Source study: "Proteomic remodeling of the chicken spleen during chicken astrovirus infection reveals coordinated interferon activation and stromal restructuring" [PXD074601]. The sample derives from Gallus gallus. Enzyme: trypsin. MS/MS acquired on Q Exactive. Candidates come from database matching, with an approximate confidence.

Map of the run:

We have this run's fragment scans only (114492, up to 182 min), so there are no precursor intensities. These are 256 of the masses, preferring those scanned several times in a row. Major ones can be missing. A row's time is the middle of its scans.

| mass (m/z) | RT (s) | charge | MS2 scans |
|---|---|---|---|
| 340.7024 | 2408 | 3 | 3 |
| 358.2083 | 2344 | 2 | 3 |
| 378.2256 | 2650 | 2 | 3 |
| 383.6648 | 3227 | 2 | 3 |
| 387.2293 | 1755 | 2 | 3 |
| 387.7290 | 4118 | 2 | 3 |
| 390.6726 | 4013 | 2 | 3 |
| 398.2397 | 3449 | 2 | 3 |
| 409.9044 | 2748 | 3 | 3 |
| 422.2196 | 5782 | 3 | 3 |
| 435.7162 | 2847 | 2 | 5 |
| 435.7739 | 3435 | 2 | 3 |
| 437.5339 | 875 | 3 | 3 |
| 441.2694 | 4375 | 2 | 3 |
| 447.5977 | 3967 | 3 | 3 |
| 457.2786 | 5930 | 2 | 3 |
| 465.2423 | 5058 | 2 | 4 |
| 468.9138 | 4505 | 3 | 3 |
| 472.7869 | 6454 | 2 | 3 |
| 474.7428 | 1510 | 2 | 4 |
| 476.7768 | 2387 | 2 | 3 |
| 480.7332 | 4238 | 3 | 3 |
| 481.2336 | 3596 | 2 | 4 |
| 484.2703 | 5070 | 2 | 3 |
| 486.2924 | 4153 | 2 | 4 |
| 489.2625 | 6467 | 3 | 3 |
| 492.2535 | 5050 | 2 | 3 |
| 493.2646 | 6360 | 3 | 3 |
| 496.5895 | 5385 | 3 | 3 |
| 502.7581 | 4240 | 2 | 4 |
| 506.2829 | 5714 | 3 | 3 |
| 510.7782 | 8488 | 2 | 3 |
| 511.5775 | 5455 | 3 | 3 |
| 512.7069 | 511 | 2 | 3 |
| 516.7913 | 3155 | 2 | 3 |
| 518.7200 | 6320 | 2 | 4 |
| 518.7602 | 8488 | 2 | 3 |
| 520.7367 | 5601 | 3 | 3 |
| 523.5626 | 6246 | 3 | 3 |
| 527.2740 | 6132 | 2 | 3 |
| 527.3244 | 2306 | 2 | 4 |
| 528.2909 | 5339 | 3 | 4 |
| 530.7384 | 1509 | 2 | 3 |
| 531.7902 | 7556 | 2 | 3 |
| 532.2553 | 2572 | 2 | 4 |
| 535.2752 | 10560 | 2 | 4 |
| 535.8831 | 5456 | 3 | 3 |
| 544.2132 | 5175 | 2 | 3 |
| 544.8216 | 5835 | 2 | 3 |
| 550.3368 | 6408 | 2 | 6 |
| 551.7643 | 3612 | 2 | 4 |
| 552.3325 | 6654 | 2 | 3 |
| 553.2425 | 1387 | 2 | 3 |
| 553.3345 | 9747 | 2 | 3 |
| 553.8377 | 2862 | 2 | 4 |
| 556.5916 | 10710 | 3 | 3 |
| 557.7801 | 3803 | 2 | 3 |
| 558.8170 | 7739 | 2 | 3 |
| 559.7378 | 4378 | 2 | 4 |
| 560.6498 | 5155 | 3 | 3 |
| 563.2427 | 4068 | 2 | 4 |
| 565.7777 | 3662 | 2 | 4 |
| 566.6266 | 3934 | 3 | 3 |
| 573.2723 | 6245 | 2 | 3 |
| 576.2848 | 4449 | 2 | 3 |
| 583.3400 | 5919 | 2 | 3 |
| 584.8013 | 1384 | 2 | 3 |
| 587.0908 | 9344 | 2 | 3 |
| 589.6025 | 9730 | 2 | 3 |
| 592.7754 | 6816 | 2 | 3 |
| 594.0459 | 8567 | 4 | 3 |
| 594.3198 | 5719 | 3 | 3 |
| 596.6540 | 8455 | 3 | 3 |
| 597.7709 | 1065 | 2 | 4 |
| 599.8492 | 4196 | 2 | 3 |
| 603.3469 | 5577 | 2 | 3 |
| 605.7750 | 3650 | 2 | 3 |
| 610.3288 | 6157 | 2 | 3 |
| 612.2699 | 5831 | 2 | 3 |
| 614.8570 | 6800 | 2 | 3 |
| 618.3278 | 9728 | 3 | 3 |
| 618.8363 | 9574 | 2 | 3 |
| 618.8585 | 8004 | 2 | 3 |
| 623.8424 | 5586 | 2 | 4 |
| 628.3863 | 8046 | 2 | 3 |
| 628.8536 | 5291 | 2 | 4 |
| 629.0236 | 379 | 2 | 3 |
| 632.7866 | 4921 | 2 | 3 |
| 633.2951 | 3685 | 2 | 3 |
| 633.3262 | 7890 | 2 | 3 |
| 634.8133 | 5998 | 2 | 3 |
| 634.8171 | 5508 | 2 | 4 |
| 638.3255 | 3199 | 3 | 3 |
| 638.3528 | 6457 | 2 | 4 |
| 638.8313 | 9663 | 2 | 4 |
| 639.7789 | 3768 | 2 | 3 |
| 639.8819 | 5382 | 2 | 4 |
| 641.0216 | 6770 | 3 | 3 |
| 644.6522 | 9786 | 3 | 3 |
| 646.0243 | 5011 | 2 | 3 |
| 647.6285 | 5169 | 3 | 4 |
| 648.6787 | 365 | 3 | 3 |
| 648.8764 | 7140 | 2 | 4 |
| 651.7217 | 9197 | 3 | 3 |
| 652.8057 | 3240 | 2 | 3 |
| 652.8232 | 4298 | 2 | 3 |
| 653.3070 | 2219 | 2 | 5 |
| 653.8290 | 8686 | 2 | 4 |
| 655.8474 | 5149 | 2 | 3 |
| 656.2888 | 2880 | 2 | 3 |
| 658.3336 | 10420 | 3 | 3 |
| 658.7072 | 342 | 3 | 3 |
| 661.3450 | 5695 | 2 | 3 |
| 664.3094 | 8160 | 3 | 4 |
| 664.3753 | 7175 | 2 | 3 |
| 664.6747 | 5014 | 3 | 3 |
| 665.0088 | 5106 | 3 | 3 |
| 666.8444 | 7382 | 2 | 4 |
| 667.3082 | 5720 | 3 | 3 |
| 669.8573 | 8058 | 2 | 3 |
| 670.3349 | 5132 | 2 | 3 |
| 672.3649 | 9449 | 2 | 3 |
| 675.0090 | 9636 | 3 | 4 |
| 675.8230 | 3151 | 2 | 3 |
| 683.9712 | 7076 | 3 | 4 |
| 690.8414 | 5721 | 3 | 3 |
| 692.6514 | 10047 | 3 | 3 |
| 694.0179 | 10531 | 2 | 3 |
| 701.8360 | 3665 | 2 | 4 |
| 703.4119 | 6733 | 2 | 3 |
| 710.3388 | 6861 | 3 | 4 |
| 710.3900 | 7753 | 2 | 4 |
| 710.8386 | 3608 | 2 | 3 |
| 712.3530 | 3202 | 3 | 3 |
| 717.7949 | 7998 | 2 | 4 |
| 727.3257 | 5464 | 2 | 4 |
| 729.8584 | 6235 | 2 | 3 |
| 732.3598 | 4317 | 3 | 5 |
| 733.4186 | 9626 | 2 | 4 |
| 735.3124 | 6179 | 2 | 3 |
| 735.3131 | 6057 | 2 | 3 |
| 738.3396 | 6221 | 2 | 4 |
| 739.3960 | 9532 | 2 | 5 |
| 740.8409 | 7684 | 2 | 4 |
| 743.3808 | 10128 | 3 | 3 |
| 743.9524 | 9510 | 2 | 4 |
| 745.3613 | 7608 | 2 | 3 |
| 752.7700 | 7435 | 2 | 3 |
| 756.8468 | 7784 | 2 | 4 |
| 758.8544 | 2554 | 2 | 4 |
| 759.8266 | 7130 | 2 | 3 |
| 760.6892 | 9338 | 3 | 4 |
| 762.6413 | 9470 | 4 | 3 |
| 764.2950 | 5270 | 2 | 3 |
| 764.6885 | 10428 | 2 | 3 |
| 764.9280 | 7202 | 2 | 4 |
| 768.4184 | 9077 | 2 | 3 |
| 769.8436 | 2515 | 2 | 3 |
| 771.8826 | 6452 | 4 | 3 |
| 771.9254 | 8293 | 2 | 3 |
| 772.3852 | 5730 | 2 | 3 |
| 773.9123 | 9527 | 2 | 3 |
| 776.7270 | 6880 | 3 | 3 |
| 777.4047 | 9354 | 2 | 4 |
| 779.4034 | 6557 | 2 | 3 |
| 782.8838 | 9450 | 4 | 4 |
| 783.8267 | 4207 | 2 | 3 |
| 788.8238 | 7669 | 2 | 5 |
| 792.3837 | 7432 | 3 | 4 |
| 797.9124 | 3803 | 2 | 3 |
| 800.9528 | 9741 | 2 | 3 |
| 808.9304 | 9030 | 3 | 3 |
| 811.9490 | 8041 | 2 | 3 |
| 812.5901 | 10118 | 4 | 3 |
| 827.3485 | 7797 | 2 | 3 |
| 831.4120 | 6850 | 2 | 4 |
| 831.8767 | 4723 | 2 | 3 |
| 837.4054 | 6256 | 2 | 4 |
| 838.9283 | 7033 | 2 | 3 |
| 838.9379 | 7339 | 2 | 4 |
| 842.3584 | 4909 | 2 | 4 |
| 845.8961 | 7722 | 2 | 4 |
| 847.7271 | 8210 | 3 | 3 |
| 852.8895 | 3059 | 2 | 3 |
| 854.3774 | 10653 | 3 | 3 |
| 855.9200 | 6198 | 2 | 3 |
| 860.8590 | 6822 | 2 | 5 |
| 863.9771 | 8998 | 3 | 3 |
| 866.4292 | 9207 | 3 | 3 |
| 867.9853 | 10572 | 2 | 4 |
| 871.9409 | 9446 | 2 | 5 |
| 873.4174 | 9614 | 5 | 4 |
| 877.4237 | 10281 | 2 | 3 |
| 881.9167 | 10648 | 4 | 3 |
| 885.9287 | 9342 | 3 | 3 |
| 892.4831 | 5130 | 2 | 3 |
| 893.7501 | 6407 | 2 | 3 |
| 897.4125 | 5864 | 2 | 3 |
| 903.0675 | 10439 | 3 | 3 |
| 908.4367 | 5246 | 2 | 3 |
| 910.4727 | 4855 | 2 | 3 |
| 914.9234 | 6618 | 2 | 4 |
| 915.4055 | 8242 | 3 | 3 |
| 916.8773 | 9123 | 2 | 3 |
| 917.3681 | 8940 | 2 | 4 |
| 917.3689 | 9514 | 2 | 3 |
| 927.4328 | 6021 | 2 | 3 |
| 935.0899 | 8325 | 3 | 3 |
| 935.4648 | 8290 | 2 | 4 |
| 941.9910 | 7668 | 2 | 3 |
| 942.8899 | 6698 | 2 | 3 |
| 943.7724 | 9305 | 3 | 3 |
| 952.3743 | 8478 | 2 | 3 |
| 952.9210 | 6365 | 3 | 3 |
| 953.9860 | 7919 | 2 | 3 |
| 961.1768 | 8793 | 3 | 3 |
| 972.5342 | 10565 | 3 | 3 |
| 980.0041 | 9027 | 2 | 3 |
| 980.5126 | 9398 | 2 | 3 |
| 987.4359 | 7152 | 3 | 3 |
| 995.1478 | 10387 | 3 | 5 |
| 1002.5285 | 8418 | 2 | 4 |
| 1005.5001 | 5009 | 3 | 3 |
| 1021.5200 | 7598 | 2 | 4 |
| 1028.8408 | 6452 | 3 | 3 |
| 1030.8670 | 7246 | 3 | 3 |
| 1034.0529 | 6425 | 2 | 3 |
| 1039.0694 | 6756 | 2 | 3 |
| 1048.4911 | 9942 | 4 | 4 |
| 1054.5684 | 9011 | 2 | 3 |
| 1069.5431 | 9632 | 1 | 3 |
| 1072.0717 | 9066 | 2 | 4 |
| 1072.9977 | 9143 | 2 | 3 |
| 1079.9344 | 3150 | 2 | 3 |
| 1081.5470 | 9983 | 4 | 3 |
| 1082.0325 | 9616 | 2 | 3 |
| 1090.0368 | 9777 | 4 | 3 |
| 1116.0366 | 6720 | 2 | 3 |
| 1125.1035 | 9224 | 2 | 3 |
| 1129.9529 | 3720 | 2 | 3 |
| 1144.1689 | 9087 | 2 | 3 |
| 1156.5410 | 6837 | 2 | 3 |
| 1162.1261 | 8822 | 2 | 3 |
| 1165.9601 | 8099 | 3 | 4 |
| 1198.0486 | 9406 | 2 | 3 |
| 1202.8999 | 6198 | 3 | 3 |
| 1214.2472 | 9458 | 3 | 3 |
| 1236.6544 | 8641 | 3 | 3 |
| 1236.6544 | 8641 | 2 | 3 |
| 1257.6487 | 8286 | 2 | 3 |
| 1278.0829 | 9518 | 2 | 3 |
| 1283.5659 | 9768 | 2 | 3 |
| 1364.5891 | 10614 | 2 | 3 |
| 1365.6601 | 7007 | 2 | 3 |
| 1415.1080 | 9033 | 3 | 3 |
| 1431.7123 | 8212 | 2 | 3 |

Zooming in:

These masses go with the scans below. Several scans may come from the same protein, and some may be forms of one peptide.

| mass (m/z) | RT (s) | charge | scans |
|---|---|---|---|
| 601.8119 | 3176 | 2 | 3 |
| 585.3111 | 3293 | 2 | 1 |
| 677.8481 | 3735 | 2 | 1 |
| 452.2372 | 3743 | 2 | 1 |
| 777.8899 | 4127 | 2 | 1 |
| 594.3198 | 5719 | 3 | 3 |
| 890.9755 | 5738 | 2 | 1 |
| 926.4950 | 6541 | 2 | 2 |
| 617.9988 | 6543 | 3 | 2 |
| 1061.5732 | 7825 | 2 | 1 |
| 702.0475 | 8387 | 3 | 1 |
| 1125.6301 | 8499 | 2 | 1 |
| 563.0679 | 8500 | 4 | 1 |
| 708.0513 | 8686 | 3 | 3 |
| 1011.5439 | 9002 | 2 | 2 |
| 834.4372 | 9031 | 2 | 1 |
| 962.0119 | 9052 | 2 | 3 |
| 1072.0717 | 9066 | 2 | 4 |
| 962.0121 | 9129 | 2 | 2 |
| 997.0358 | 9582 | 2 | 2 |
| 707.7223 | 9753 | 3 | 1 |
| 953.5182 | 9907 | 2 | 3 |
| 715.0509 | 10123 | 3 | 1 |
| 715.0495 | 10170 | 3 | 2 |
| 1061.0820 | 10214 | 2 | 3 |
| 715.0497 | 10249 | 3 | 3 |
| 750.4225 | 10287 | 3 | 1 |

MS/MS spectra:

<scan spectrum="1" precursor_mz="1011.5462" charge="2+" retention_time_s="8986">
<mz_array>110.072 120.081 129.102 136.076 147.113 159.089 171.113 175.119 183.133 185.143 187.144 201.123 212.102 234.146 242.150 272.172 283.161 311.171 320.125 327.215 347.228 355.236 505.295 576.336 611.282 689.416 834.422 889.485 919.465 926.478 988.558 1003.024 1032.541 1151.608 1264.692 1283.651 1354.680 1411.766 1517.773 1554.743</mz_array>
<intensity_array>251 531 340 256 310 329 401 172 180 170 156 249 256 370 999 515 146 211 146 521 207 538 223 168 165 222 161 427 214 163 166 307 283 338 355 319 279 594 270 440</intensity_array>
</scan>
Candidate: VAALIEAANHIDDIAGTLSK
Confidence in the match: 99%
Source protein: Hemoglobin subunit alpha-A (HBAA, P01994) (or a close relative)
Peak assignments: 110.072 [immonium H], 129.102 [y1-H2O], 147.113 [y1], 171.113 [b2], 201.123 [int. LS], 234.146 [y2], 242.150 [b3], 347.228 [y3], 355.236 [b4], 505.295 [y5], 576.336 [y6], 689.416 [y7], 834.422 [y16++], 919.465 [y9], 926.478 [y18++], 1003.024 [precursor-NH3++], 1032.541 [y10], 1151.608 [y11-H2O], 1283.651 [y12], 1354.680 [y13], 1517.773 [b15]

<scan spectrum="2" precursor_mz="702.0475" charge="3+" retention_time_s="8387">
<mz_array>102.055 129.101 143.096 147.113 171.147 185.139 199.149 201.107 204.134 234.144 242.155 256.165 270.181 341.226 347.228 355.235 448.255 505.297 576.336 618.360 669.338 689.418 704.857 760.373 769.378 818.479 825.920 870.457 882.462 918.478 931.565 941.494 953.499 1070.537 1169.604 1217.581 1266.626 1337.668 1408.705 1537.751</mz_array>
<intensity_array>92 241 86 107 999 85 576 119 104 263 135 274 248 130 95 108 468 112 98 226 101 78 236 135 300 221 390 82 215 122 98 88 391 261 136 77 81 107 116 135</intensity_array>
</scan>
Relative to scan 1, this peptide measures about 82.04 Da heavier. The peaks in common include that scan's y1, y2, y3, y5, y6 and y7.
Candidate: VVAALIEAAN(-17.03)HIDDIAGTLSK
Confidence in the match: 75%
Source protein: Hemoglobin subunit alpha-A (HBAA, P01994) (or a close relative), if the peptide is right
Peak assignments: 102.055 [immonium E], 129.101 [y1-H2O], 147.113 [y1], 171.147 [a2], 234.144 [y2], 256.165 [int. AAL], 270.181 [b3], 347.228 [y3], 355.235 [int. VAAL], 505.297 [y5], 576.336 [y6], 669.338 [y13++], 689.418 [y7], 704.857 [y14++], 760.373 [y15-H2O++], 769.378 [y15++], 825.920 [y16++], 870.457 [b18-H2O++], 882.462 [y17++], 953.499 [y19++], 1266.626 [y12], 1337.668 [y13], 1408.705 [y14], 1537.751 [y15]

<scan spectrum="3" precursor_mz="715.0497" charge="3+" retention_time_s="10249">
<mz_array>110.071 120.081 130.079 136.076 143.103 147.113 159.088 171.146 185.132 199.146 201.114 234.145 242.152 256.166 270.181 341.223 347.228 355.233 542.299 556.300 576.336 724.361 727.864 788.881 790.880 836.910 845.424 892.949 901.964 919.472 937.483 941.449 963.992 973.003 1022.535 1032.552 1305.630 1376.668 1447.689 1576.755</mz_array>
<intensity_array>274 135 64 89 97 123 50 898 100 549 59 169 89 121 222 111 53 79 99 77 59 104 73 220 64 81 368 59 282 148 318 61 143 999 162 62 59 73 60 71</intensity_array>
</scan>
Candidate: not identified

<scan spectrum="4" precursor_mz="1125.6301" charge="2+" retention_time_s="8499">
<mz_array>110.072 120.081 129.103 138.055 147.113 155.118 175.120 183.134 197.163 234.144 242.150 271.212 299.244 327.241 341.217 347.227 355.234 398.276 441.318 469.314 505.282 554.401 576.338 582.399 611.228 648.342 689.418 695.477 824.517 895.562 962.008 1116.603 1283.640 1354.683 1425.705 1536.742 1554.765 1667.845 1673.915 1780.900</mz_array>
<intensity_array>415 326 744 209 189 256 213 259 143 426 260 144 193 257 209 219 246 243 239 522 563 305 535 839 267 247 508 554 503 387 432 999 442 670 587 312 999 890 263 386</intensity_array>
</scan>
Candidate: KVVAALIEAANHIDDIAGTLSK isolated at M+1
Confidence in the match: 99%
Source protein: Hemoglobin subunit alpha-A (HBAA, P01994) (or a close relative)
Peak assignments: 110.072 [immonium H], 129.103 [y1-H2O], 147.113 [y1], 234.144 [y2], 242.150 [int. VAA], 299.244 [a3], 327.241 [b3], 341.217 [int. VVAA], 347.227 [y3], 355.234 [int. VAAL], 398.276 [b4], 441.318 [a5], 469.314 [b5], 554.401 [a6], 576.338 [y6], 582.399 [b6], 689.418 [y7], 695.477 [b7], 824.517 [b8], 895.562 [b9], 962.008 [y19++], 1116.603 [precursor-NH3++], 1283.640 [y12], 1354.683 [y13], 1425.705 [y14], 1536.742 [y15-H2O], 1554.765 [y15], 1667.845 [y16], 1673.915 [b16]

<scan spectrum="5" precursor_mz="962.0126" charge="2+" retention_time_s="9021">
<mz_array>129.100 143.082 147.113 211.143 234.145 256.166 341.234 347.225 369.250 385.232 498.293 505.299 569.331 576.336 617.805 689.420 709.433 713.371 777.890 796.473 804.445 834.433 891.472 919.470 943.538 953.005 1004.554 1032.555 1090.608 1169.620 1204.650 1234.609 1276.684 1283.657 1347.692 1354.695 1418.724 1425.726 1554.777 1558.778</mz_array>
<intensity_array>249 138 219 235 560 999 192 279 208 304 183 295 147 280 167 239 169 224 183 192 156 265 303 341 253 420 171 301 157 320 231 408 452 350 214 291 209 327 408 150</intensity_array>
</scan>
Compared with scan 1, the neutral mass is about 99.07 Da lighter. The peaks in common include scan 1's y5, y6, y7, y9, y10, y12, y13 and y16++. Moved by the same mass: that scan's b3 to 143.082 (b2 here), b4 to 256.166 (b3 here), b15 to 1418.724 (b14 here).
Candidate: AALIEAANHIDDIAGTLSK
Confidence in the match: 99%
Source protein: Hemoglobin subunit alpha-A (HBAA, P01994) (or a close relative)
Peak assignments: 143.082 [b2], 147.113 [y1], 234.145 [y2], 256.166 [b3], 369.250 [b4], 498.293 [b5], 505.299 [y5], 569.331 [b6], 576.336 [y6], 617.805 [b12++], 689.420 [y7], 713.371 [y14++], 777.890 [y15++], 804.445 [y8], 834.433 [y16++], 891.472 [b9], 919.470 [y9], 953.005 [precursor-H2O++], 1004.554 [b10], 1032.555 [y10], 1169.620 [y11], 1234.609 [b12], 1283.657 [y12], 1347.692 [b13], 1354.695 [y13], 1418.724 [b14], 1425.726 [y14], 1554.777 [y15], 1558.778 [b16-H2O]

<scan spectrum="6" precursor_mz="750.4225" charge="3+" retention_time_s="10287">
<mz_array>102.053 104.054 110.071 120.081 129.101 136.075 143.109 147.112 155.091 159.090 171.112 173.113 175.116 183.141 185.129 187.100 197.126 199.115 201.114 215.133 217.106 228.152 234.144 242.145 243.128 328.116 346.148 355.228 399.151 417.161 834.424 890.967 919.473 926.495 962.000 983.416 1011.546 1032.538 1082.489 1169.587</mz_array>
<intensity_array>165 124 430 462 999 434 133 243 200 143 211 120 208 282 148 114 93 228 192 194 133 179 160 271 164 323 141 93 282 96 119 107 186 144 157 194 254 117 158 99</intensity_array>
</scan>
Against scan 1, this peptide measures about 227.17 Da heavier. Shared peaks include that scan's y1, y2, y9, y10, y16++ and y18++.
Candidate: KVVAALIEAANHIDDIAGTLSK
Confidence in the match: 90%
Source protein: Hemoglobin subunit alpha-A (HBAA, P01994) (or a close relative)
Peak assignments: 110.071 [immonium H], 129.101 [y1-H2O], 147.112 [y1], 234.144 [y2], 834.424 [y16++], 890.967 [y17++], 919.473 [y9], 926.495 [y18++], 962.000 [y19++], 1011.546 [y20++], 1032.538 [y10]

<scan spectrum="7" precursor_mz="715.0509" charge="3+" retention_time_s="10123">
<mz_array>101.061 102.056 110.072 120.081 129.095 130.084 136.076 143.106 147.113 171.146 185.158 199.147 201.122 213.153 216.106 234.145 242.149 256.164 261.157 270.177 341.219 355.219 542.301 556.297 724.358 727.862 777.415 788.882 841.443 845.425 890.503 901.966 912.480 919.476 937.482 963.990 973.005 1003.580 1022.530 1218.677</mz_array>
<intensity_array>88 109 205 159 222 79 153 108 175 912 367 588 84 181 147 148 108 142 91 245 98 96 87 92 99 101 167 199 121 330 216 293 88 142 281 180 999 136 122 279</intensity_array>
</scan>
Compared with scan 6, the neutral mass is about 106.11 Da lighter. Recurring here: that scan's y1, y2 and y9.
Candidate: VVAALIEAANHIDDIAGTLSK + a sodium ion in place of a proton (+21.982 Da) (site open)
Confidence in the match: 90%
Source protein: Hemoglobin subunit alpha-A (HBAA, P01994) (or a close relative)
Peak assignments: 110.072 [immonium H], 130.084 [y1-NH3], 147.113 [y1], 171.146 [a2], 199.147 [b2], 201.122 [int. LS], 234.145 [y2], 242.149 [int. VAA], 256.164 [int. AAL], 270.177 [b3], 341.219 [b4], 556.297 [b11++], 727.862 [b14++], 788.882 [y15++], 845.425 [y16++], 901.966 [y17++], 919.476 [y9], 937.482 [y18++], 963.990 [y19-H2O++], 973.005 [y19++], 1022.530 [y20++]

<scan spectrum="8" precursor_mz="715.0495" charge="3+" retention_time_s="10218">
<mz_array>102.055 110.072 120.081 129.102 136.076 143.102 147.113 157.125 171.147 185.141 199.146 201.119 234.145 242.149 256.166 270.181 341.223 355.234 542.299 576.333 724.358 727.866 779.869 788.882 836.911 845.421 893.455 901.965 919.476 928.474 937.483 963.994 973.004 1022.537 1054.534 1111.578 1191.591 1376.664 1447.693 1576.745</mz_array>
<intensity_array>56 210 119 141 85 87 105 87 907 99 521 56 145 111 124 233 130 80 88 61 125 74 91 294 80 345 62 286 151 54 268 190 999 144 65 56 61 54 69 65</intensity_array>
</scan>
Same precursor as scan 7, but 2 min later. A modification may sit on another residue here, which would move the fragments between the two sites. The peaks in common include that scan's y1, y2, y15++, y16++, y17++, y18++, y19++ and y20++.
Candidate: VVAALIEAANHIDDIAGTLSK plus a sodium ion in place of a proton (+21.982 Da), site not determined
Confidence in the match: 90%
Source protein: Hemoglobin subunit alpha-A (HBAA, P01994) (or a close relative)
Peak assignments: 102.055 [immonium E], 110.072 [immonium H], 129.102 [y1-H2O], 147.113 [y1], 171.147 [a2], 199.146 [b2], 234.145 [y2], 242.149 [int. VAA], 256.166 [int. AAL], 270.181 [b3], 341.223 [b4], 355.234 [int. VAAL], 576.333 [y6], 724.358 [y14++], 727.866 [b14++], 779.869 [y15-H2O++], 788.882 [y15++], 836.911 [y16-NH3++], 845.421 [y16++], 893.455 [y17-NH3++], 901.965 [y17++], 928.474 [y18-H2O++], 937.483 [y18++], 963.994 [y19-H2O++], 973.004 [y19++], 1022.537 [y20++], 1054.534 [y10], 1191.591 [y11], 1376.664 [y13], 1447.693 [y14], 1576.745 [y15]

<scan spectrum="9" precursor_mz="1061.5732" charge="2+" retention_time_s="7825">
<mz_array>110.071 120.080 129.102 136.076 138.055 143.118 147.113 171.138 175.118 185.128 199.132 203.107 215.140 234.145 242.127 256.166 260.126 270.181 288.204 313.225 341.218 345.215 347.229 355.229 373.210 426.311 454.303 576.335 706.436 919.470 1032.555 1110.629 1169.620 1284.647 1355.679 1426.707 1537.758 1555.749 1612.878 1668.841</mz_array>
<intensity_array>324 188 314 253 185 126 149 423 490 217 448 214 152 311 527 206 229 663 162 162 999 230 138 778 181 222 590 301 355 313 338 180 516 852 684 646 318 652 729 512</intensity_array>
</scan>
Relative to scan 8, this peptide measures about 20.99 Da lighter. Shared peaks include scan 8's b3, b4, y1, y2 and y6. Shifted by that mass: scan 8's y13 to 1355.679, y14 to 1426.707, y15 to 1555.749.
Candidate: VVAALIEAAN(+0.98)HIDDIAGTLSK
Confidence in the match: 99%
Source protein: Hemoglobin subunit alpha-A (HBAA, P01994) (or a close relative)
Peak assignments: 110.071 [immonium H], 129.102 [y1-H2O], 147.113 [y1], 185.128 [int. AL], 215.140 [int. TL], 234.145 [y2], 256.166 [int. AAL], 270.181 [b3], 313.225 [a4], 341.218 [b4], 347.229 [y3], 454.303 [b5], 576.335 [y6], 919.470 [y9], 1032.555 [y10], 1169.620 [y11], 1284.647 [y12], 1355.679 [y13], 1426.707 [y14], 1537.758 [y15-H2O], 1555.749 [y15], 1668.841 [y16]

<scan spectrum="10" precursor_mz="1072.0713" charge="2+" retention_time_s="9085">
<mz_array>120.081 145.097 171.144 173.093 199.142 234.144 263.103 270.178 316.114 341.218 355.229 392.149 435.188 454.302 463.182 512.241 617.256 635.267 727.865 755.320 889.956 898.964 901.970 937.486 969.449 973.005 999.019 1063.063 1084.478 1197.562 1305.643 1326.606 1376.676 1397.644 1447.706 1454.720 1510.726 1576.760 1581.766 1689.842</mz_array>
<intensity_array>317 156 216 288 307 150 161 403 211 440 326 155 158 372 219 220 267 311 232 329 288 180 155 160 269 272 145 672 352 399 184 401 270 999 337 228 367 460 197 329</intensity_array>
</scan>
Same neutral mass as scan 8, in a different charge state, but 19 min earlier. A modification may sit on another residue here, which would move the fragments between the two sites. Recurring here: that scan's b14++, y2, y13, y14, y15, y17++, y18++ and y19++.
Candidate: VVAALIEAANHIDDIAGTLSK with a sodium ion in place of a proton (+21.982 Da) (unlocalised)
Confidence in the match: 90%
Source protein: Hemoglobin subunit alpha-A (HBAA, P01994) (or a close relative)
Peak assignments: 199.142 [b2], 234.144 [y2], 270.178 [b3], 341.218 [b4], 454.302 [b5], 727.865 [b14++], 889.956 [b18-H2O++], 898.964 [b18++], 901.970 [y17++], 937.486 [y18++], 973.005 [y19++], 999.019 [b20++], 1063.063 [precursor-H2O++], 1305.643 [y12], 1376.676 [y13], 1447.706 [y14], 1454.720 [b14], 1576.760 [y15], 1689.842 [y16]

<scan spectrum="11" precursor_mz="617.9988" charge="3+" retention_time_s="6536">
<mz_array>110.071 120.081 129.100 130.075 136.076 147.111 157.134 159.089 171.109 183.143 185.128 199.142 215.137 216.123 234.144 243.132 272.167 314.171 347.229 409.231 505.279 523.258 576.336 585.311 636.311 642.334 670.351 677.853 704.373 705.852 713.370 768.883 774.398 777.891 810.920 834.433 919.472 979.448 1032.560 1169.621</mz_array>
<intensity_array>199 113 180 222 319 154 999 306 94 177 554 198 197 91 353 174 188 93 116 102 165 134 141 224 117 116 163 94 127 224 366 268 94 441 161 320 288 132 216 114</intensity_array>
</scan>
Compared with scan 5, this peptide measures about 71.04 Da lighter. The peaks in common include that scan's y2, y6, y9, y10, y11, y14++, y15++ and y16++. Moved by the same mass: scan 5's b3 to 185.128 (b2 here).
Candidate: ALIEAANHIDDIAGTLSK
Confidence in the match: 99%
Source protein: Hemoglobin subunit alpha-A (HBAA, P01994) (or a close relative)
Peak assignments: 110.071 [immonium H], 147.111 [y1], 157.134 [a2], 185.128 [b2], 215.137 [int. TL], 234.144 [y2], 243.132 [int. IE], 314.171 [int. IEA], 347.229 [y3], 576.336 [y6], 585.311 [y11++], 642.334 [y12++], 677.853 [y13++], 713.370 [y14++], 768.883 [y15-H2O++], 777.891 [y15++], 834.433 [y16++], 919.472 [y9], 1032.560 [y10], 1169.621 [y11]

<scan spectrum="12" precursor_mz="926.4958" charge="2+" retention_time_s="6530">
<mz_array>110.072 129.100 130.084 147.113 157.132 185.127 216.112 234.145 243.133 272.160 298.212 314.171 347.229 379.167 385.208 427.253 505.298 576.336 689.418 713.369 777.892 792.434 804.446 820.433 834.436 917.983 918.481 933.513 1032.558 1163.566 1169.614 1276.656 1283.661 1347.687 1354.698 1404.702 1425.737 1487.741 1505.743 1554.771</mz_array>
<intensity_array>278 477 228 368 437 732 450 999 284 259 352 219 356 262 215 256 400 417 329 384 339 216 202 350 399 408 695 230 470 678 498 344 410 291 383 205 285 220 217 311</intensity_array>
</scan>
Same neutral mass as scan 11, at another charge and at about the same time. Recurring here: scan 11's y2, y3, y6, y10, y11, y14++, y15++ and y16++.
Candidate: ALIEAANHIDDIAGTLSK
Confidence in the match: 99%
Source protein: Hemoglobin subunit alpha-A (HBAA, P01994) (or a close relative)
Peak assignments: 110.072 [immonium H], 130.084 [y1-NH3], 147.113 [y1], 157.132 [a2], 185.127 [b2], 234.145 [y2], 243.133 [int. IE], 272.160 [int. GTL], 298.212 [b3], 314.171 [int. IEA], 347.229 [y3], 385.208 [int. IEAA], 427.253 [b4], 505.298 [y5], 576.336 [y6], 689.418 [y7], 713.369 [y14++], 777.892 [y15++], 792.434 [a8], 804.446 [y8], 820.433 [b8], 834.436 [y16++], 917.983 [precursor-NH3++], 918.481 [precursor-NH3++ M+1], 933.513 [b9], 1032.558 [y10], 1163.566 [b11], 1169.614 [y11], 1276.656 [b12], 1283.661 [y12], 1347.687 [b13], 1354.698 [y13], 1404.702 [b14], 1425.737 [y14], 1487.741 [b15-H2O], 1505.743 [b15], 1554.771 [y15]

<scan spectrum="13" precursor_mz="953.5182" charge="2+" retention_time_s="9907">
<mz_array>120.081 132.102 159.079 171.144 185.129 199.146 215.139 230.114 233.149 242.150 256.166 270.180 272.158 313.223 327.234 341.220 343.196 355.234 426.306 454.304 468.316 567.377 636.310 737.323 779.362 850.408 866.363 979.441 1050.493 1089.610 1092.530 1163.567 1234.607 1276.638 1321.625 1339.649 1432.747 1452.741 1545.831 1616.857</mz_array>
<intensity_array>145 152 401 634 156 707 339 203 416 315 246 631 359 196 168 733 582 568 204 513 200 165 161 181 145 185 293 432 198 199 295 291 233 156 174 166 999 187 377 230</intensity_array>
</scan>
Relative to scan 9, the neutral mass is about 216.11 Da lighter. Shared peaks include that scan's b3, b4 and b5. Shifted by that mass: that scan's y15 to 1339.649 (y13 here), y16 to 1452.741 (y14 here).
Candidate: VVAALIEAANHIDDIAGTL
Confidence in the match: 99%
Source protein: Hemoglobin subunit alpha-A (HBAA, P01994) (or a close relative)
Peak assignments: 132.102 [y1], 159.079 [int. GT], 185.129 [int. AL], 199.146 [b2], 215.139 [y2-H2O], 230.114 [int. AGT], 233.149 [y2], 242.150 [int. VAA], 256.166 [int. AAL], 270.180 [b3], 272.158 [y3-H2O], 313.223 [a4], 341.220 [b4], 343.196 [y4-H2O], 355.234 [int. VAAL], 426.306 [a5], 454.304 [b5], 1089.610 [b11], 1321.625 [y13-H2O], 1339.649 [y13], 1432.747 [b14], 1452.741 [y14], 1545.831 [b15], 1616.857 [b16]

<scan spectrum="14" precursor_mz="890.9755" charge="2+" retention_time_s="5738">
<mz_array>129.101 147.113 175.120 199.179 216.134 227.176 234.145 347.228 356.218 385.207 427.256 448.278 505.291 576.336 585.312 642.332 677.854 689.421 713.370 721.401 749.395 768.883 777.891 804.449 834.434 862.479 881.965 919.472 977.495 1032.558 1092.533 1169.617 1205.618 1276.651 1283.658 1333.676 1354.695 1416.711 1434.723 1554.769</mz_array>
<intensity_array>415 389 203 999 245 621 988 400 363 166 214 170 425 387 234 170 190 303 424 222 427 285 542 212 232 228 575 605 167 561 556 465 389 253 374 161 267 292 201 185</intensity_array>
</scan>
Relative to scan 11, the neutral mass is about 71.04 Da lighter. Shared peaks include that scan's y10, y11, y11++, y12++, y13++, y14++, y15++ and y16++.
Candidate: LIEAANHIDDIAGTLSK
Confidence in the match: 99%
Source protein: Hemoglobin subunit alpha-A (HBAA, P01994) (or a close relative)
Peak assignments: 129.101 [y1-H2O], 147.113 [y1], 199.179 [a2], 216.134 [y2-H2O], 227.176 [b2], 234.145 [y2], 347.228 [y3], 356.218 [b3], 385.207 [int. IEAA], 427.256 [b4], 448.278 [y4], 576.336 [y6], 585.312 [y11++], 642.332 [y12++], 677.854 [y13++], 689.421 [y7], 713.370 [y14++], 721.401 [a7], 749.395 [b7], 768.883 [y15-H2O++], 777.891 [y15++], 804.449 [y8], 834.434 [y16++], 862.479 [b8], 881.965 [precursor-H2O++], 919.472 [y9], 1032.558 [y10], 1092.533 [b10], 1169.617 [y11], 1205.618 [b11], 1276.651 [b12], 1283.658 [y12], 1333.676 [b13], 1354.695 [y13], 1416.711 [b14-H2O], 1434.723 [b14], 1554.769 [y15]

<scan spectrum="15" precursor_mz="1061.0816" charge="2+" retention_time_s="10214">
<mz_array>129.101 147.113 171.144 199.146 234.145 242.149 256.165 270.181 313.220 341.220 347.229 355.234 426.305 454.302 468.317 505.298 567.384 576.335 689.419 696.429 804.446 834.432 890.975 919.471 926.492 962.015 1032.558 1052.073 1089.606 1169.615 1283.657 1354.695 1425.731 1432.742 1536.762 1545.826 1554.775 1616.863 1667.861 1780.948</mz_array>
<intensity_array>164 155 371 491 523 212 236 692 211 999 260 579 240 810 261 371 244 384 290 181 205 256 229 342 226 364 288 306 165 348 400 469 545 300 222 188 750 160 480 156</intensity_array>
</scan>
Relative to scan 9, this peptide measures about 0.98 Da lighter. Shared peaks include that scan's b5, y1, y2, y3, y6, y9, y10 and y11. Moved by the same mass: that scan's y12 to 1283.657, y13 to 1354.695, y14 to 1425.731, y15 to 1554.775, y16 to 1667.861.
Candidate: VVAALIEAANHIDDIAGTLSK
Confidence in the match: 99%
Source protein: Hemoglobin subunit alpha-A (HBAA, P01994) (or a close relative)
Peak assignments: 129.101 [y1-H2O], 147.113 [y1], 199.146 [b2], 234.145 [y2], 242.149 [int. VAA], 256.165 [int. AAL], 270.181 [b3], 341.220 [b4], 347.229 [y3], 355.234 [int. VAAL], 426.305 [a5], 454.302 [b5], 505.298 [y5], 567.384 [b6], 576.335 [y6], 689.419 [y7], 696.429 [b7], 804.446 [y8], 834.432 [y16++], 890.975 [y17++], 919.471 [y9], 926.492 [y18++], 962.015 [y19++], 1032.558 [y10], 1052.073 [precursor-H2O++], 1089.606 [b11], 1169.615 [y11], 1283.657 [y12], 1354.695 [y13], 1425.731 [y14], 1432.742 [b14], 1536.762 [y15-H2O], 1545.826 [b15], 1554.775 [y15], 1616.863 [b16], 1667.861 [y16], 1780.948 [y17]

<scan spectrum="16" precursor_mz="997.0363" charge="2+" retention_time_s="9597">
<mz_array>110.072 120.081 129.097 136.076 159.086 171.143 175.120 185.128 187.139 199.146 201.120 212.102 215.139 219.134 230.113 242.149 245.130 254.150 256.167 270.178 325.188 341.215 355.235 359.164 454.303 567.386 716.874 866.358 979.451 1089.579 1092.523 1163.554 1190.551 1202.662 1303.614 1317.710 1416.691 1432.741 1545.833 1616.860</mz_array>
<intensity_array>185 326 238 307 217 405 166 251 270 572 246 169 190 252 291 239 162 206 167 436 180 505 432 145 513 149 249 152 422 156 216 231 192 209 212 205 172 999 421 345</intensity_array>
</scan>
Relative to scan 13, the neutral mass is about 87.04 Da heavier. The peaks in common include scan 13's b2, b3, b4, b5, b14, b15 and b16. Moved by the same mass: that scan's y1 to 219.134 (y2 here).
Candidate: VVAALIEAANHIDDIAGTLS
Confidence in the match: 99%
Source protein: Hemoglobin subunit alpha-A (HBAA, P01994) (or a close relative)
Peak assignments: 110.072 [immonium H], 185.128 [int. AL], 199.146 [b2], 201.120 [y2-H2O], 212.102 [int. AGT-H2O], 215.139 [int. TL], 219.134 [y2], 230.113 [int. AGT], 242.149 [int. VAA], 256.167 [int. AAL], 270.178 [b3], 341.215 [b4], 355.235 [int. VAAL], 454.303 [b5], 567.386 [b6], 716.874 [b14++], 1317.710 [b13], 1432.741 [b14], 1545.833 [b15], 1616.860 [b16]

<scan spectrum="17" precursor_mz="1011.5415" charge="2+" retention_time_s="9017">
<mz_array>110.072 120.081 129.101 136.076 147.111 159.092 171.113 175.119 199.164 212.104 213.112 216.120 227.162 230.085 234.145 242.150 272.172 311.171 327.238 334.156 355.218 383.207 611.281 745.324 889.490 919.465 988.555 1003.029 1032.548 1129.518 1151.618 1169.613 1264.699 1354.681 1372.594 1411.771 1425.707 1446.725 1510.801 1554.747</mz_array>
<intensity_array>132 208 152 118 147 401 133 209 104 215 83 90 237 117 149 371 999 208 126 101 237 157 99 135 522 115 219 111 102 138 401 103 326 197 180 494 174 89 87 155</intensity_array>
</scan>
Same precursor as scan 1. Shared peaks include that scan's b2, b3, y1, y2, y9, y10 and y13.
Candidate: VAALIEAANHIDDIAGTLSK
Confidence in the match: 99%
Source protein: Hemoglobin subunit alpha-A (HBAA, P01994) (or a close relative)
Peak assignments: 110.072 [immonium H], 129.101 [y1-H2O], 147.111 [y1], 171.113 [b2], 234.145 [y2], 242.150 [b3], 919.465 [y9], 1003.029 [precursor-NH3++], 1032.548 [y10], 1151.618 [y11-H2O], 1169.613 [y11], 1354.681 [y13], 1425.707 [y14], 1446.725 [b14], 1554.747 [y15]

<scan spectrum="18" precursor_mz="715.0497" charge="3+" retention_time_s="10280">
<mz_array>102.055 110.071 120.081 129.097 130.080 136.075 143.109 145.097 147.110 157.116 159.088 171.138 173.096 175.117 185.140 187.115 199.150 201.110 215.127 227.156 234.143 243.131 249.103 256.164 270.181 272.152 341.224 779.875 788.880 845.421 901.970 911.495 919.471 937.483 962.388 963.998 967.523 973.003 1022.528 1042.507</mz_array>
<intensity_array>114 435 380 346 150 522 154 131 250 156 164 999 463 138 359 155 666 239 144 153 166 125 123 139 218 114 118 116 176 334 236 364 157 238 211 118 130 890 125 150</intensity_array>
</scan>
Candidate: VVAALIEAANHIDDIAGTLSK, carrying a sodium ion in place of a proton (+21.982 Da) at an undetermined site
Confidence in the match: 40%
Source protein: Hemoglobin subunit alpha-A (HBAA, P01994) (or a close relative), if the peptide is right
Peak assignments: 102.055 [immonium E], 110.071 [immonium H], 147.110 [y1], 234.143 [y2], 256.164 [int. AAL], 270.181 [b3], 341.224 [b4], 779.875 [y15-H2O++], 788.880 [y15++], 845.421 [y16++], 901.970 [y17++], 937.483 [y18++], 963.998 [y19-H2O++], 973.003 [y19++], 1022.528 [y20++]

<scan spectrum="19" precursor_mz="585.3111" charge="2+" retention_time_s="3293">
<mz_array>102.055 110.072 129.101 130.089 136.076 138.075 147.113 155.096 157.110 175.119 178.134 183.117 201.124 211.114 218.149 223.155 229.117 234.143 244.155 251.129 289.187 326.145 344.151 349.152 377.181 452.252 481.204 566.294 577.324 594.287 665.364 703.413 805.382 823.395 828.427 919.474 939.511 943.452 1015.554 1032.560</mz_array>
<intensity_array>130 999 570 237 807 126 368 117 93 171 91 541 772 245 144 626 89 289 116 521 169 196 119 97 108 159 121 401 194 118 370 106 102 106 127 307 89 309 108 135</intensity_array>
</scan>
Against scan 14, the neutral mass is about 611.33 Da lighter. The peaks in common include scan 14's y1, y2, y9 and y10. Moved by the same mass: scan 14's b10 to 481.204 (b4 here), b11 to 594.287 (b5 here), b14 to 823.395 (b8 here).
Candidate: HIDDIAGTLSK
Confidence in the match: 99%
Source protein: Hemoglobin subunit alpha-A (HBAA, P01994) (or a close relative)
Peak assignments: 110.072 [immonium H], 129.101 [y1-H2O], 130.089 [y1-NH3], 147.113 [y1], 223.155 [a2], 234.143 [y2], 481.204 [b4], 566.294 [a5], 594.287 [b5], 805.382 [b8-H2O], 823.395 [b8], 919.474 [y9], 1032.560 [y10]

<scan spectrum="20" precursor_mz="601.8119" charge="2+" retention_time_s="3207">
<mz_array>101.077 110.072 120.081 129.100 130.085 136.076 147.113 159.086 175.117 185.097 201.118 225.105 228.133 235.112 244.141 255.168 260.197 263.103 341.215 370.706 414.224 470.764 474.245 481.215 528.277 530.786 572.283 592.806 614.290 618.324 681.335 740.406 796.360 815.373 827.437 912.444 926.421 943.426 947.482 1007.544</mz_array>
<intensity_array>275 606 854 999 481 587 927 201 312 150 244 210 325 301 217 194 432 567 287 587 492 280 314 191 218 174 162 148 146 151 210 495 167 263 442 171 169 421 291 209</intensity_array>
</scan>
Candidate: FDLSHGSAQIK
Confidence in the match: 99%
Source protein: Hemoglobin subunit alpha-A (HBAA, P01994) (or a close relative)
Peak assignments: 110.072 [immonium H], 120.081 [immonium F], 130.085 [y1-NH3], 147.113 [y1], 260.197 [y2], 263.103 [b2], 370.706 [y7++], 414.224 [y8++], 470.764 [y9++], 528.277 [y10++], 592.806 [precursor-H2O++], 740.406 [y7], 815.373 [b8], 827.437 [y8], 943.426 [b9]

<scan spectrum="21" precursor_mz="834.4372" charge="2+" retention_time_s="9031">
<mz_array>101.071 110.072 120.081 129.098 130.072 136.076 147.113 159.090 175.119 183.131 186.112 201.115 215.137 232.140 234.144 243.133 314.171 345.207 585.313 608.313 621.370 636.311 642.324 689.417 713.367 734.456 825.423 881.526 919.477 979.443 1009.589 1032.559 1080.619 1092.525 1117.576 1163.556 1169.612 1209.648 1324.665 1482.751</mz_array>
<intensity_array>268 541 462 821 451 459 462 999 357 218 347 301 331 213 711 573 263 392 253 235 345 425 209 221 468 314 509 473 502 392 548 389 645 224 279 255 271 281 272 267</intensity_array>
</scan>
Relative to scan 14, the neutral mass is about 113.08 Da lighter. Recurring here: that scan's y2, y7, y9, y10, y11, y11++, y12++ and y14++. Shifted by that mass: that scan's b4 to 314.171 (b3 here), b7 to 636.311 (b6 here), b10 to 979.443 (b9 here), b11 to 1092.525 (b10 here), b12 to 1163.556 (b11 here).
Candidate: IEAANHIDDIAGTLSK
Confidence in the match: 99%
Source protein: Hemoglobin subunit alpha-A (HBAA, P01994) (or a close relative)
Peak assignments: 110.072 [immonium H], 147.113 [y1], 215.137 [a2], 234.144 [y2], 243.133 [b2], 314.171 [b3], 585.313 [y11++], 608.313 [a6], 636.311 [b6], 642.324 [y12++], 689.417 [y7], 713.367 [y14++], 825.423 [precursor-H2O++], 919.477 [y9], 979.443 [b9], 1032.559 [y10], 1092.525 [b10], 1163.556 [b11], 1169.612 [y11]

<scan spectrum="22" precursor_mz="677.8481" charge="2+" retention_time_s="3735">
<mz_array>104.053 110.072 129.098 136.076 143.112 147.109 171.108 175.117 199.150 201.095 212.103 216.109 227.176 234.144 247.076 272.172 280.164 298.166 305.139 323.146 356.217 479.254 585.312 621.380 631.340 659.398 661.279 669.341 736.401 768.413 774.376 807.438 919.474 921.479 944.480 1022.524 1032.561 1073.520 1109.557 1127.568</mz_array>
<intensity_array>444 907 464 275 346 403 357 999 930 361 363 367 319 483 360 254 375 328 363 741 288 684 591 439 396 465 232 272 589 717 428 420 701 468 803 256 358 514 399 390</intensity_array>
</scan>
Compared with scan 19, the neutral mass is about 185.07 Da heavier. The peaks in common include scan 19's y2, y9 and y10.
Candidate: ANHIDDIAGTLSK
Confidence in the match: 75%
Source protein: Hemoglobin subunit alpha-A (HBAA, P01994) (or a close relative), if the peptide is right
Peak assignments: 110.072 [immonium H], 234.144 [y2], 305.139 [b3-H2O], 323.146 [b3], 585.312 [y11++], 669.341 [precursor-NH3++], 919.474 [y9], 1032.561 [y10]

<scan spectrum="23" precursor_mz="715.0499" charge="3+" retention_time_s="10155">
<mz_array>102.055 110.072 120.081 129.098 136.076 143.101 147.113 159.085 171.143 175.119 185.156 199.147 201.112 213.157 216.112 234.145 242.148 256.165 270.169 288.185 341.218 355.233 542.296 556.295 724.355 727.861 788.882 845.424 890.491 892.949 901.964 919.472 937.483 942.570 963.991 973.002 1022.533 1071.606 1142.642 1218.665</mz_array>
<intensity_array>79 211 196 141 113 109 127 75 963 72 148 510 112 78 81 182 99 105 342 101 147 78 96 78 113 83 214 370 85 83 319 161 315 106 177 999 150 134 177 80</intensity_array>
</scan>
Candidate: unknown

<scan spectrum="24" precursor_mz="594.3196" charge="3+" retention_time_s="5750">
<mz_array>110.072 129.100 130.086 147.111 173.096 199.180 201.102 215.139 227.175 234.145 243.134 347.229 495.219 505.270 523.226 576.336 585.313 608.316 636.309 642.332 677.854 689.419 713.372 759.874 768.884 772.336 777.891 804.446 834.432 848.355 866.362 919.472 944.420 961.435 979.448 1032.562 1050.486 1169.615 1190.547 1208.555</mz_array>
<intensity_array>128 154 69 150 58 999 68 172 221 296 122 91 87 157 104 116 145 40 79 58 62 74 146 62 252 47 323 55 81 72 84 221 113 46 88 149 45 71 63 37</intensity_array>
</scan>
The same neutral mass as scan 14, in a different charge state and at about the same time. Recurring here: that scan's y10, y11, y11++, y12++, y13++, y14++, y15++ and y16++.
Candidate: LIEAANHIDDIAGTLSK
Confidence in the match: 99%
Source protein: Hemoglobin subunit alpha-A (HBAA, P01994) (or a close relative)
Peak assignments: 110.072 [immonium H], 130.086 [y1-NH3], 147.111 [y1], 199.180 [a2], 215.139 [int. TL], 227.175 [b2], 234.145 [y2], 243.134 [int. IE], 347.229 [y3], 576.336 [y6], 585.313 [y11++], 642.332 [y12++], 677.854 [y13++], 689.419 [y7], 713.372 [y14++], 768.884 [y15-H2O++], 777.891 [y15++], 804.446 [y8], 834.432 [y16++], 919.472 [y9], 1032.562 [y10], 1169.615 [y11]

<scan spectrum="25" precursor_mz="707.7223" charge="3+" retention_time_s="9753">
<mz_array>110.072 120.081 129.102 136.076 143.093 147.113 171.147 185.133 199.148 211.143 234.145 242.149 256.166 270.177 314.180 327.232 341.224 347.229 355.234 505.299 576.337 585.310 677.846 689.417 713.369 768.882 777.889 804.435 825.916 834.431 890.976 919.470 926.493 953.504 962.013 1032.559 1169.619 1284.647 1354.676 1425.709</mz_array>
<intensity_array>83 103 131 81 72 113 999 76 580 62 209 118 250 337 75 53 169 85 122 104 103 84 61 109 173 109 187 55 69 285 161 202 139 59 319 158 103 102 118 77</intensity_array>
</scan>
Same neutral mass as scan 15, at another charge, but 8 min earlier. The peaks in common include that scan's y10, y11, y13, y14, y16++, y17++, y18++ and y19++.
Candidate: VVAALIEAANHIDDIAGTLSK
Confidence in the match: 99%
Source protein: Hemoglobin subunit alpha-A (HBAA, P01994) (or a close relative)
Peak assignments: 110.072 [immonium H], 129.102 [y1-H2O], 147.113 [y1], 171.147 [a2], 234.145 [y2], 242.149 [int. VAA], 256.166 [int. AAL], 270.177 [b3], 341.224 [b4], 347.229 [y3], 355.234 [int. VAAL], 505.299 [y5], 576.337 [y6], 585.310 [y11++], 677.846 [y13++], 689.417 [y7], 713.369 [y14++], 768.882 [y15-H2O++], 777.889 [y15++], 804.435 [y8], 825.916 [y16-NH3++], 834.431 [y16++], 890.976 [y17++], 919.470 [y9], 926.493 [y18++], 953.504 [y19-NH3++], 962.013 [y19++], 1032.559 [y10], 1169.619 [y11], 1354.676 [y13], 1425.709 [y14]

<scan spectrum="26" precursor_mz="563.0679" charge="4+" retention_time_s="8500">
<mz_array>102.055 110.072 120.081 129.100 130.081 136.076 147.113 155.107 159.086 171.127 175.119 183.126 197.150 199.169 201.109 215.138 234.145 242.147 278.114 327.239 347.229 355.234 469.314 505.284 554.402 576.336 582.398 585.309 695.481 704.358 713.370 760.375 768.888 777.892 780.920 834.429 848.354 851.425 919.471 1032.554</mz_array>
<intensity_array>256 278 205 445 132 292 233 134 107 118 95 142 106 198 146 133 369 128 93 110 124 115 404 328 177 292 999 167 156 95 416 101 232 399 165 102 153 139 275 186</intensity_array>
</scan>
Same neutral mass as scan 6, at another charge, but 30 min earlier. The peaks in common include that scan's y1, y2, y9, y10 and y16++.
Candidate: KVVAALIEAANHIDDIAGTLSK
Confidence in the match: 99%
Source protein: Hemoglobin subunit alpha-A (HBAA, P01994) (or a close relative)
Peak assignments: 102.055 [immonium E], 110.072 [immonium H], 147.113 [y1], 215.138 [int. TL], 234.145 [y2], 242.147 [int. VAA], 327.239 [b3], 347.229 [y3], 355.234 [int. VAAL], 469.314 [b5], 554.402 [a6], 576.336 [y6], 582.398 [b6], 585.309 [y11++], 695.481 [b7], 704.358 [y14-H2O++], 713.370 [y14++], 768.888 [y15-H2O++], 777.892 [y15++], 780.920 [b15++], 834.429 [y16++], 919.471 [y9], 1032.554 [y10]

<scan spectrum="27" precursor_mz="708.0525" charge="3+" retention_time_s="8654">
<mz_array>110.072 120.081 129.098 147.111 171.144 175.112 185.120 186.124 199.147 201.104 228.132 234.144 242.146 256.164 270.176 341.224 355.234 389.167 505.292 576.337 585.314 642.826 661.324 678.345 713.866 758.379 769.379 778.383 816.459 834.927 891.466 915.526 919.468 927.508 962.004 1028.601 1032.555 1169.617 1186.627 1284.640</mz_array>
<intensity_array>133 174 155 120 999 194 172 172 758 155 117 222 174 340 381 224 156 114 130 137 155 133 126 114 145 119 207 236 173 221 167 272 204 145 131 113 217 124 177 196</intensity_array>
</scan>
The same neutral mass as scan 9, at another charge, but 14 min later. Recurring here: scan 9's b4, y1, y2, y6, y9, y10, y11 and y12.
Candidate: VVAALIEAAN(+0.98)HIDDIAGTLSK
Confidence in the match: 99%
Source protein: Hemoglobin subunit alpha-A (HBAA, P01994) (or a close relative)
Peak assignments: 110.072 [immonium H], 147.111 [y1], 199.147 [b2], 234.144 [y2], 256.164 [int. AAL], 270.176 [b3], 341.224 [b4], 355.234 [int. VAAL], 505.292 [y5], 576.337 [y6], 585.314 [y11++], 642.826 [y12++], 678.345 [y13++], 713.866 [y14++], 769.379 [y15-H2O++], 778.383 [y15++], 834.927 [y16++], 891.466 [y17++], 919.468 [y9], 1032.555 [y10], 1169.617 [y11], 1186.627 [b12-NH3], 1284.640 [y12]

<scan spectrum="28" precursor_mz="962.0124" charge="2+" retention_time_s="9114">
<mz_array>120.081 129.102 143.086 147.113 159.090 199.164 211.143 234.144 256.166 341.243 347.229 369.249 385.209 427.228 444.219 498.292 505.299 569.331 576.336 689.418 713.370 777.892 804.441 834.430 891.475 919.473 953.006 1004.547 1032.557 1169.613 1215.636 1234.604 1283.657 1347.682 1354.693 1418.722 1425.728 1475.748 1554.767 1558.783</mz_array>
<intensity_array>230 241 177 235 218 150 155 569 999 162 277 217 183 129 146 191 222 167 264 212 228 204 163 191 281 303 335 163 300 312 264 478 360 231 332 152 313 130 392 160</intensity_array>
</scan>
The same precursor as scan 5, but 2 min later. Shared peaks include that scan's y11, y12, y13, y14, y14++, y15, y15++ and y16++.
Candidate: AALIEAANHIDDIAGTLSK
Confidence in the match: 99%
Source protein: Hemoglobin subunit alpha-A (HBAA, P01994) (or a close relative)
Peak assignments: 129.102 [y1-H2O], 147.113 [y1], 234.144 [y2], 256.166 [b3], 347.229 [y3], 369.249 [b4], 385.209 [int. IEAA], 498.292 [b5], 505.299 [y5], 569.331 [b6], 576.336 [y6], 689.418 [y7], 713.370 [y14++], 777.892 [y15++], 804.441 [y8], 834.430 [y16++], 891.475 [b9], 919.473 [y9], 953.006 [precursor-H2O++], 1004.547 [b10], 1032.557 [y10], 1169.613 [y11], 1234.604 [b12], 1283.657 [y12], 1347.682 [b13], 1354.693 [y13], 1418.722 [b14], 1425.728 [y14], 1475.748 [b15], 1554.767 [y15], 1558.783 [b16-H2O]

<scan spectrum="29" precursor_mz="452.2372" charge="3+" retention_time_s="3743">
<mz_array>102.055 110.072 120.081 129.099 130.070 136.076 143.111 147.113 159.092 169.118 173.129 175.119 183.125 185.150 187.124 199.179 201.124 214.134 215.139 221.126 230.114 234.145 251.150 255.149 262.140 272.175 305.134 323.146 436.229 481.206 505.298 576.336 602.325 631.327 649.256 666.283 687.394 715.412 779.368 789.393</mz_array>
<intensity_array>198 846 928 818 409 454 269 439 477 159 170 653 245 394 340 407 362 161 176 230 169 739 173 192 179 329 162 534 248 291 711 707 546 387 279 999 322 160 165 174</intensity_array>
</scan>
Relative to scan 19, this peptide measures about 185.08 Da heavier. Shared peaks include that scan's y1 and y2. Shifted by that mass: that scan's b4 to 666.283 (b6 here), b5 to 779.368 (b7 here).
Candidate: ANHIDDIAGTLSK
Confidence in the match: 99%
Source protein: Hemoglobin subunit alpha-A (HBAA, P01994) (or a close relative)
Peak assignments: 110.072 [immonium H], 147.113 [y1], 230.114 [int. AGT], 234.145 [y2], 305.134 [b3-H2O], 323.146 [b3], 436.229 [b4], 481.206 [int. HIDD], 505.298 [y5], 576.336 [y6], 649.256 [b6-NH3], 666.283 [b6], 779.368 [b7]

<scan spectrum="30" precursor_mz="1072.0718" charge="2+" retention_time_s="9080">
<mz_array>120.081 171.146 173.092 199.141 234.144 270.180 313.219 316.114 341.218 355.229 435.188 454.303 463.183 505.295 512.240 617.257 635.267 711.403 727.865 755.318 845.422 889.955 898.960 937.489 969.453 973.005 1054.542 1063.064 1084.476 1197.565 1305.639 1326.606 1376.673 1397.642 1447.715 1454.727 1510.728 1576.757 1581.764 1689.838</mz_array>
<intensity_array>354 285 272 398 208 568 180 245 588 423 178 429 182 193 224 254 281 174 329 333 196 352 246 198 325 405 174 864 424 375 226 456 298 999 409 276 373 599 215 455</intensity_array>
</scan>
The same precursor as scan 10 and at about the same time. Shared peaks include scan 10's y2, y12, y13, y14, y15, y16, y18++ and y19++.
Candidate: VVAALIEAANHIDDIAGTLSK plus a sodium ion in place of a proton (+21.982 Da), site not determined
Confidence in the match: 90%
Source protein: Hemoglobin subunit alpha-A (HBAA, P01994) (or a close relative)
Peak assignments: 171.146 [a2], 199.141 [b2], 234.144 [y2], 270.180 [b3], 341.218 [b4], 454.303 [b5], 505.295 [y5], 727.865 [b14++], 845.422 [y16++], 889.955 [b18-H2O++], 898.960 [b18++], 937.489 [y18++], 973.005 [y19++], 1054.542 [y10], 1063.064 [precursor-H2O++], 1305.639 [y12], 1376.673 [y13], 1447.715 [y14], 1454.727 [b14], 1576.757 [y15], 1689.838 [y16]

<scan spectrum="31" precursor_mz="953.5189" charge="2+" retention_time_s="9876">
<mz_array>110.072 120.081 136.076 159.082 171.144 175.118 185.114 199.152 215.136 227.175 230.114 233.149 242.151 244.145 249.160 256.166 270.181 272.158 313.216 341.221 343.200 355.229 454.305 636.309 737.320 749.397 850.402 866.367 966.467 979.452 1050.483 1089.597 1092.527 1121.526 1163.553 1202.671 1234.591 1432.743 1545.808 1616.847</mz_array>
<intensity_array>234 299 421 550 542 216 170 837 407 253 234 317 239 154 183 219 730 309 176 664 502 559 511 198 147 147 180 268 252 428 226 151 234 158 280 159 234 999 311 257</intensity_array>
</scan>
The same precursor as scan 13. Shared peaks include that scan's b3, b4, b5, b11, b14, b15, b16 and y2.
Candidate: VVAALIEAANHIDDIAGTL
Confidence in the match: 99%
Source protein: Hemoglobin subunit alpha-A (HBAA, P01994) (or a close relative)
Peak assignments: 110.072 [immonium H], 215.136 [y2-H2O], 227.175 [int. LI], 230.114 [int. AGT], 233.149 [y2], 242.151 [int. VAA], 256.166 [int. AAL], 270.181 [b3], 272.158 [y3-H2O], 341.221 [b4], 343.200 [y4-H2O], 454.305 [b5], 1089.597 [b11], 1202.671 [b12], 1432.743 [b14], 1545.808 [b15], 1616.847 [b16]

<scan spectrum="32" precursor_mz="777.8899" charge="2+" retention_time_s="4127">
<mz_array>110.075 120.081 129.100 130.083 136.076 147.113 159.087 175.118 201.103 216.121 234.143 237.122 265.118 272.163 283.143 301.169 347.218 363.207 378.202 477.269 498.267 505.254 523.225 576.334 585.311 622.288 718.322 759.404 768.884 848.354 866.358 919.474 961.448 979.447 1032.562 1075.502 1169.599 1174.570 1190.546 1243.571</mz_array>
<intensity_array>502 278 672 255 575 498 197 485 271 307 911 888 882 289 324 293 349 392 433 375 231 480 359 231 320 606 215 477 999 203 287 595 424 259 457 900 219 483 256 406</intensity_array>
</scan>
Relative to scan 21, the neutral mass is about 113.09 Da lighter. Recurring here: that scan's y1, y2, y9, y10, y11 and y11++. Moved by the same mass: scan 21's b6 to 523.225 (b5 here), b9 to 866.358 (b8 here), b10 to 979.447 (b9 here), y7 to 576.334 (y6 here).
Candidate: EAANHIDDIAGTLSK
Confidence in the match: 99%
Source protein: Hemoglobin subunit alpha-A (HBAA, P01994) (or a close relative)
Peak assignments: 147.113 [y1], 234.143 [y2], 523.225 [b5], 576.334 [y6], 585.311 [y11++], 768.884 [precursor-H2O++], 848.354 [b8-H2O], 866.358 [b8], 919.474 [y9], 961.448 [b9-H2O], 979.447 [b9], 1032.562 [y10], 1169.599 [y11], 1190.546 [b12-H2O]

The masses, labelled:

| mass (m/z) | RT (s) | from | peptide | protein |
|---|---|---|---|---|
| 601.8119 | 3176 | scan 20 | FDLSHGSAQIK | HBAA (or a close relative) |
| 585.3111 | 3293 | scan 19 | HIDDIAGTLSK | HBAA (or a close relative) |
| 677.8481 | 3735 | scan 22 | ANHIDDIAGTLSK (uncertain) | HBAA (or a close relative), if the peptide is right |
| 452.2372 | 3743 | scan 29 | ANHIDDIAGTLSK | HBAA (or a close relative) |
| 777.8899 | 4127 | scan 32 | EAANHIDDIAGTLSK | HBAA (or a close relative) |
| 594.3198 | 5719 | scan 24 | LIEAANHIDDIAGTLSK | HBAA (or a close relative) |
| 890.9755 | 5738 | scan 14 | LIEAANHIDDIAGTLSK | HBAA (or a close relative) |
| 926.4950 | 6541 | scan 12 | ALIEAANHIDDIAGTLSK | HBAA (or a close relative) |
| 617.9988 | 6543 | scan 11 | ALIEAANHIDDIAGTLSK | HBAA (or a close relative) |
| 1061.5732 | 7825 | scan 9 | VVAALIEAAN(+0.98)HIDDIAGTLSK | HBAA (or a close relative) |
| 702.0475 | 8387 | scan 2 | VVAALIEAAN(-17.03)HIDDIAGTLSK (uncertain) | HBAA (or a close relative), if the peptide is right |
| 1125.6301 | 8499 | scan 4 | KVVAALIEAANHIDDIAGTLSK isolated at M+1 | HBAA (or a close relative) |
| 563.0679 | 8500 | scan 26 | KVVAALIEAANHIDDIAGTLSK | HBAA (or a close relative) |
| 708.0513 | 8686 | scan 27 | VVAALIEAAN(+0.98)HIDDIAGTLSK | HBAA (or a close relative) |
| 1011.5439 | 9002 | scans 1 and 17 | VAALIEAANHIDDIAGTLSK | HBAA (or a close relative) |
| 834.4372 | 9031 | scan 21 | IEAANHIDDIAGTLSK | HBAA (or a close relative) |
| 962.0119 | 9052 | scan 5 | AALIEAANHIDDIAGTLSK | HBAA (or a close relative) |
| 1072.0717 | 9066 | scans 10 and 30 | VVAALIEAANHIDDIAGTLSK and a sodium ion in place of a proton (+21.982 Da), position not fixed by the fragments | HBAA (or a close relative) |
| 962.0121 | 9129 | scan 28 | AALIEAANHIDDIAGTLSK | HBAA (or a close relative) |
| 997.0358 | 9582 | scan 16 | VVAALIEAANHIDDIAGTLS | HBAA (or a close relative) |
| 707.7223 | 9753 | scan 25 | VVAALIEAANHIDDIAGTLSK | HBAA (or a close relative) |
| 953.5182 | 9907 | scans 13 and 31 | VVAALIEAANHIDDIAGTL | HBAA (or a close relative) |
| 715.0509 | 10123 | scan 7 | VVAALIEAANHIDDIAGTLSK plus a sodium ion in place of a proton (+21.982 Da), site not determined | HBAA (or a close relative) |
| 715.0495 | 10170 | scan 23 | unassigned | - |
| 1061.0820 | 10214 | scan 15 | VVAALIEAANHIDDIAGTLSK | HBAA (or a close relative) |
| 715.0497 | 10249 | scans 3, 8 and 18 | VVAALIEAANHIDDIAGTLSK with a sodium ion in place of a proton (+21.982 Da); the site is not settled | HBAA (or a close relative) |
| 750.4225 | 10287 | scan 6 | KVVAALIEAANHIDDIAGTLSK | HBAA (or a close relative) |

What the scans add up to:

- Scans 1, 4, 5, 6, 7, 8, 9, 10, 11, 12, 13, 14, 15, 16, 17, 19, 20, 21, 24, 25, 26, 27, 28, 29, 30, 31 and 32: 13 peptides of Hemoglobin subunit alpha-A (HBAA, P01994). These scans cover residues 47-57 and 62-83 of its 142 residues. Scans 2, 18 and 22 may belong here too.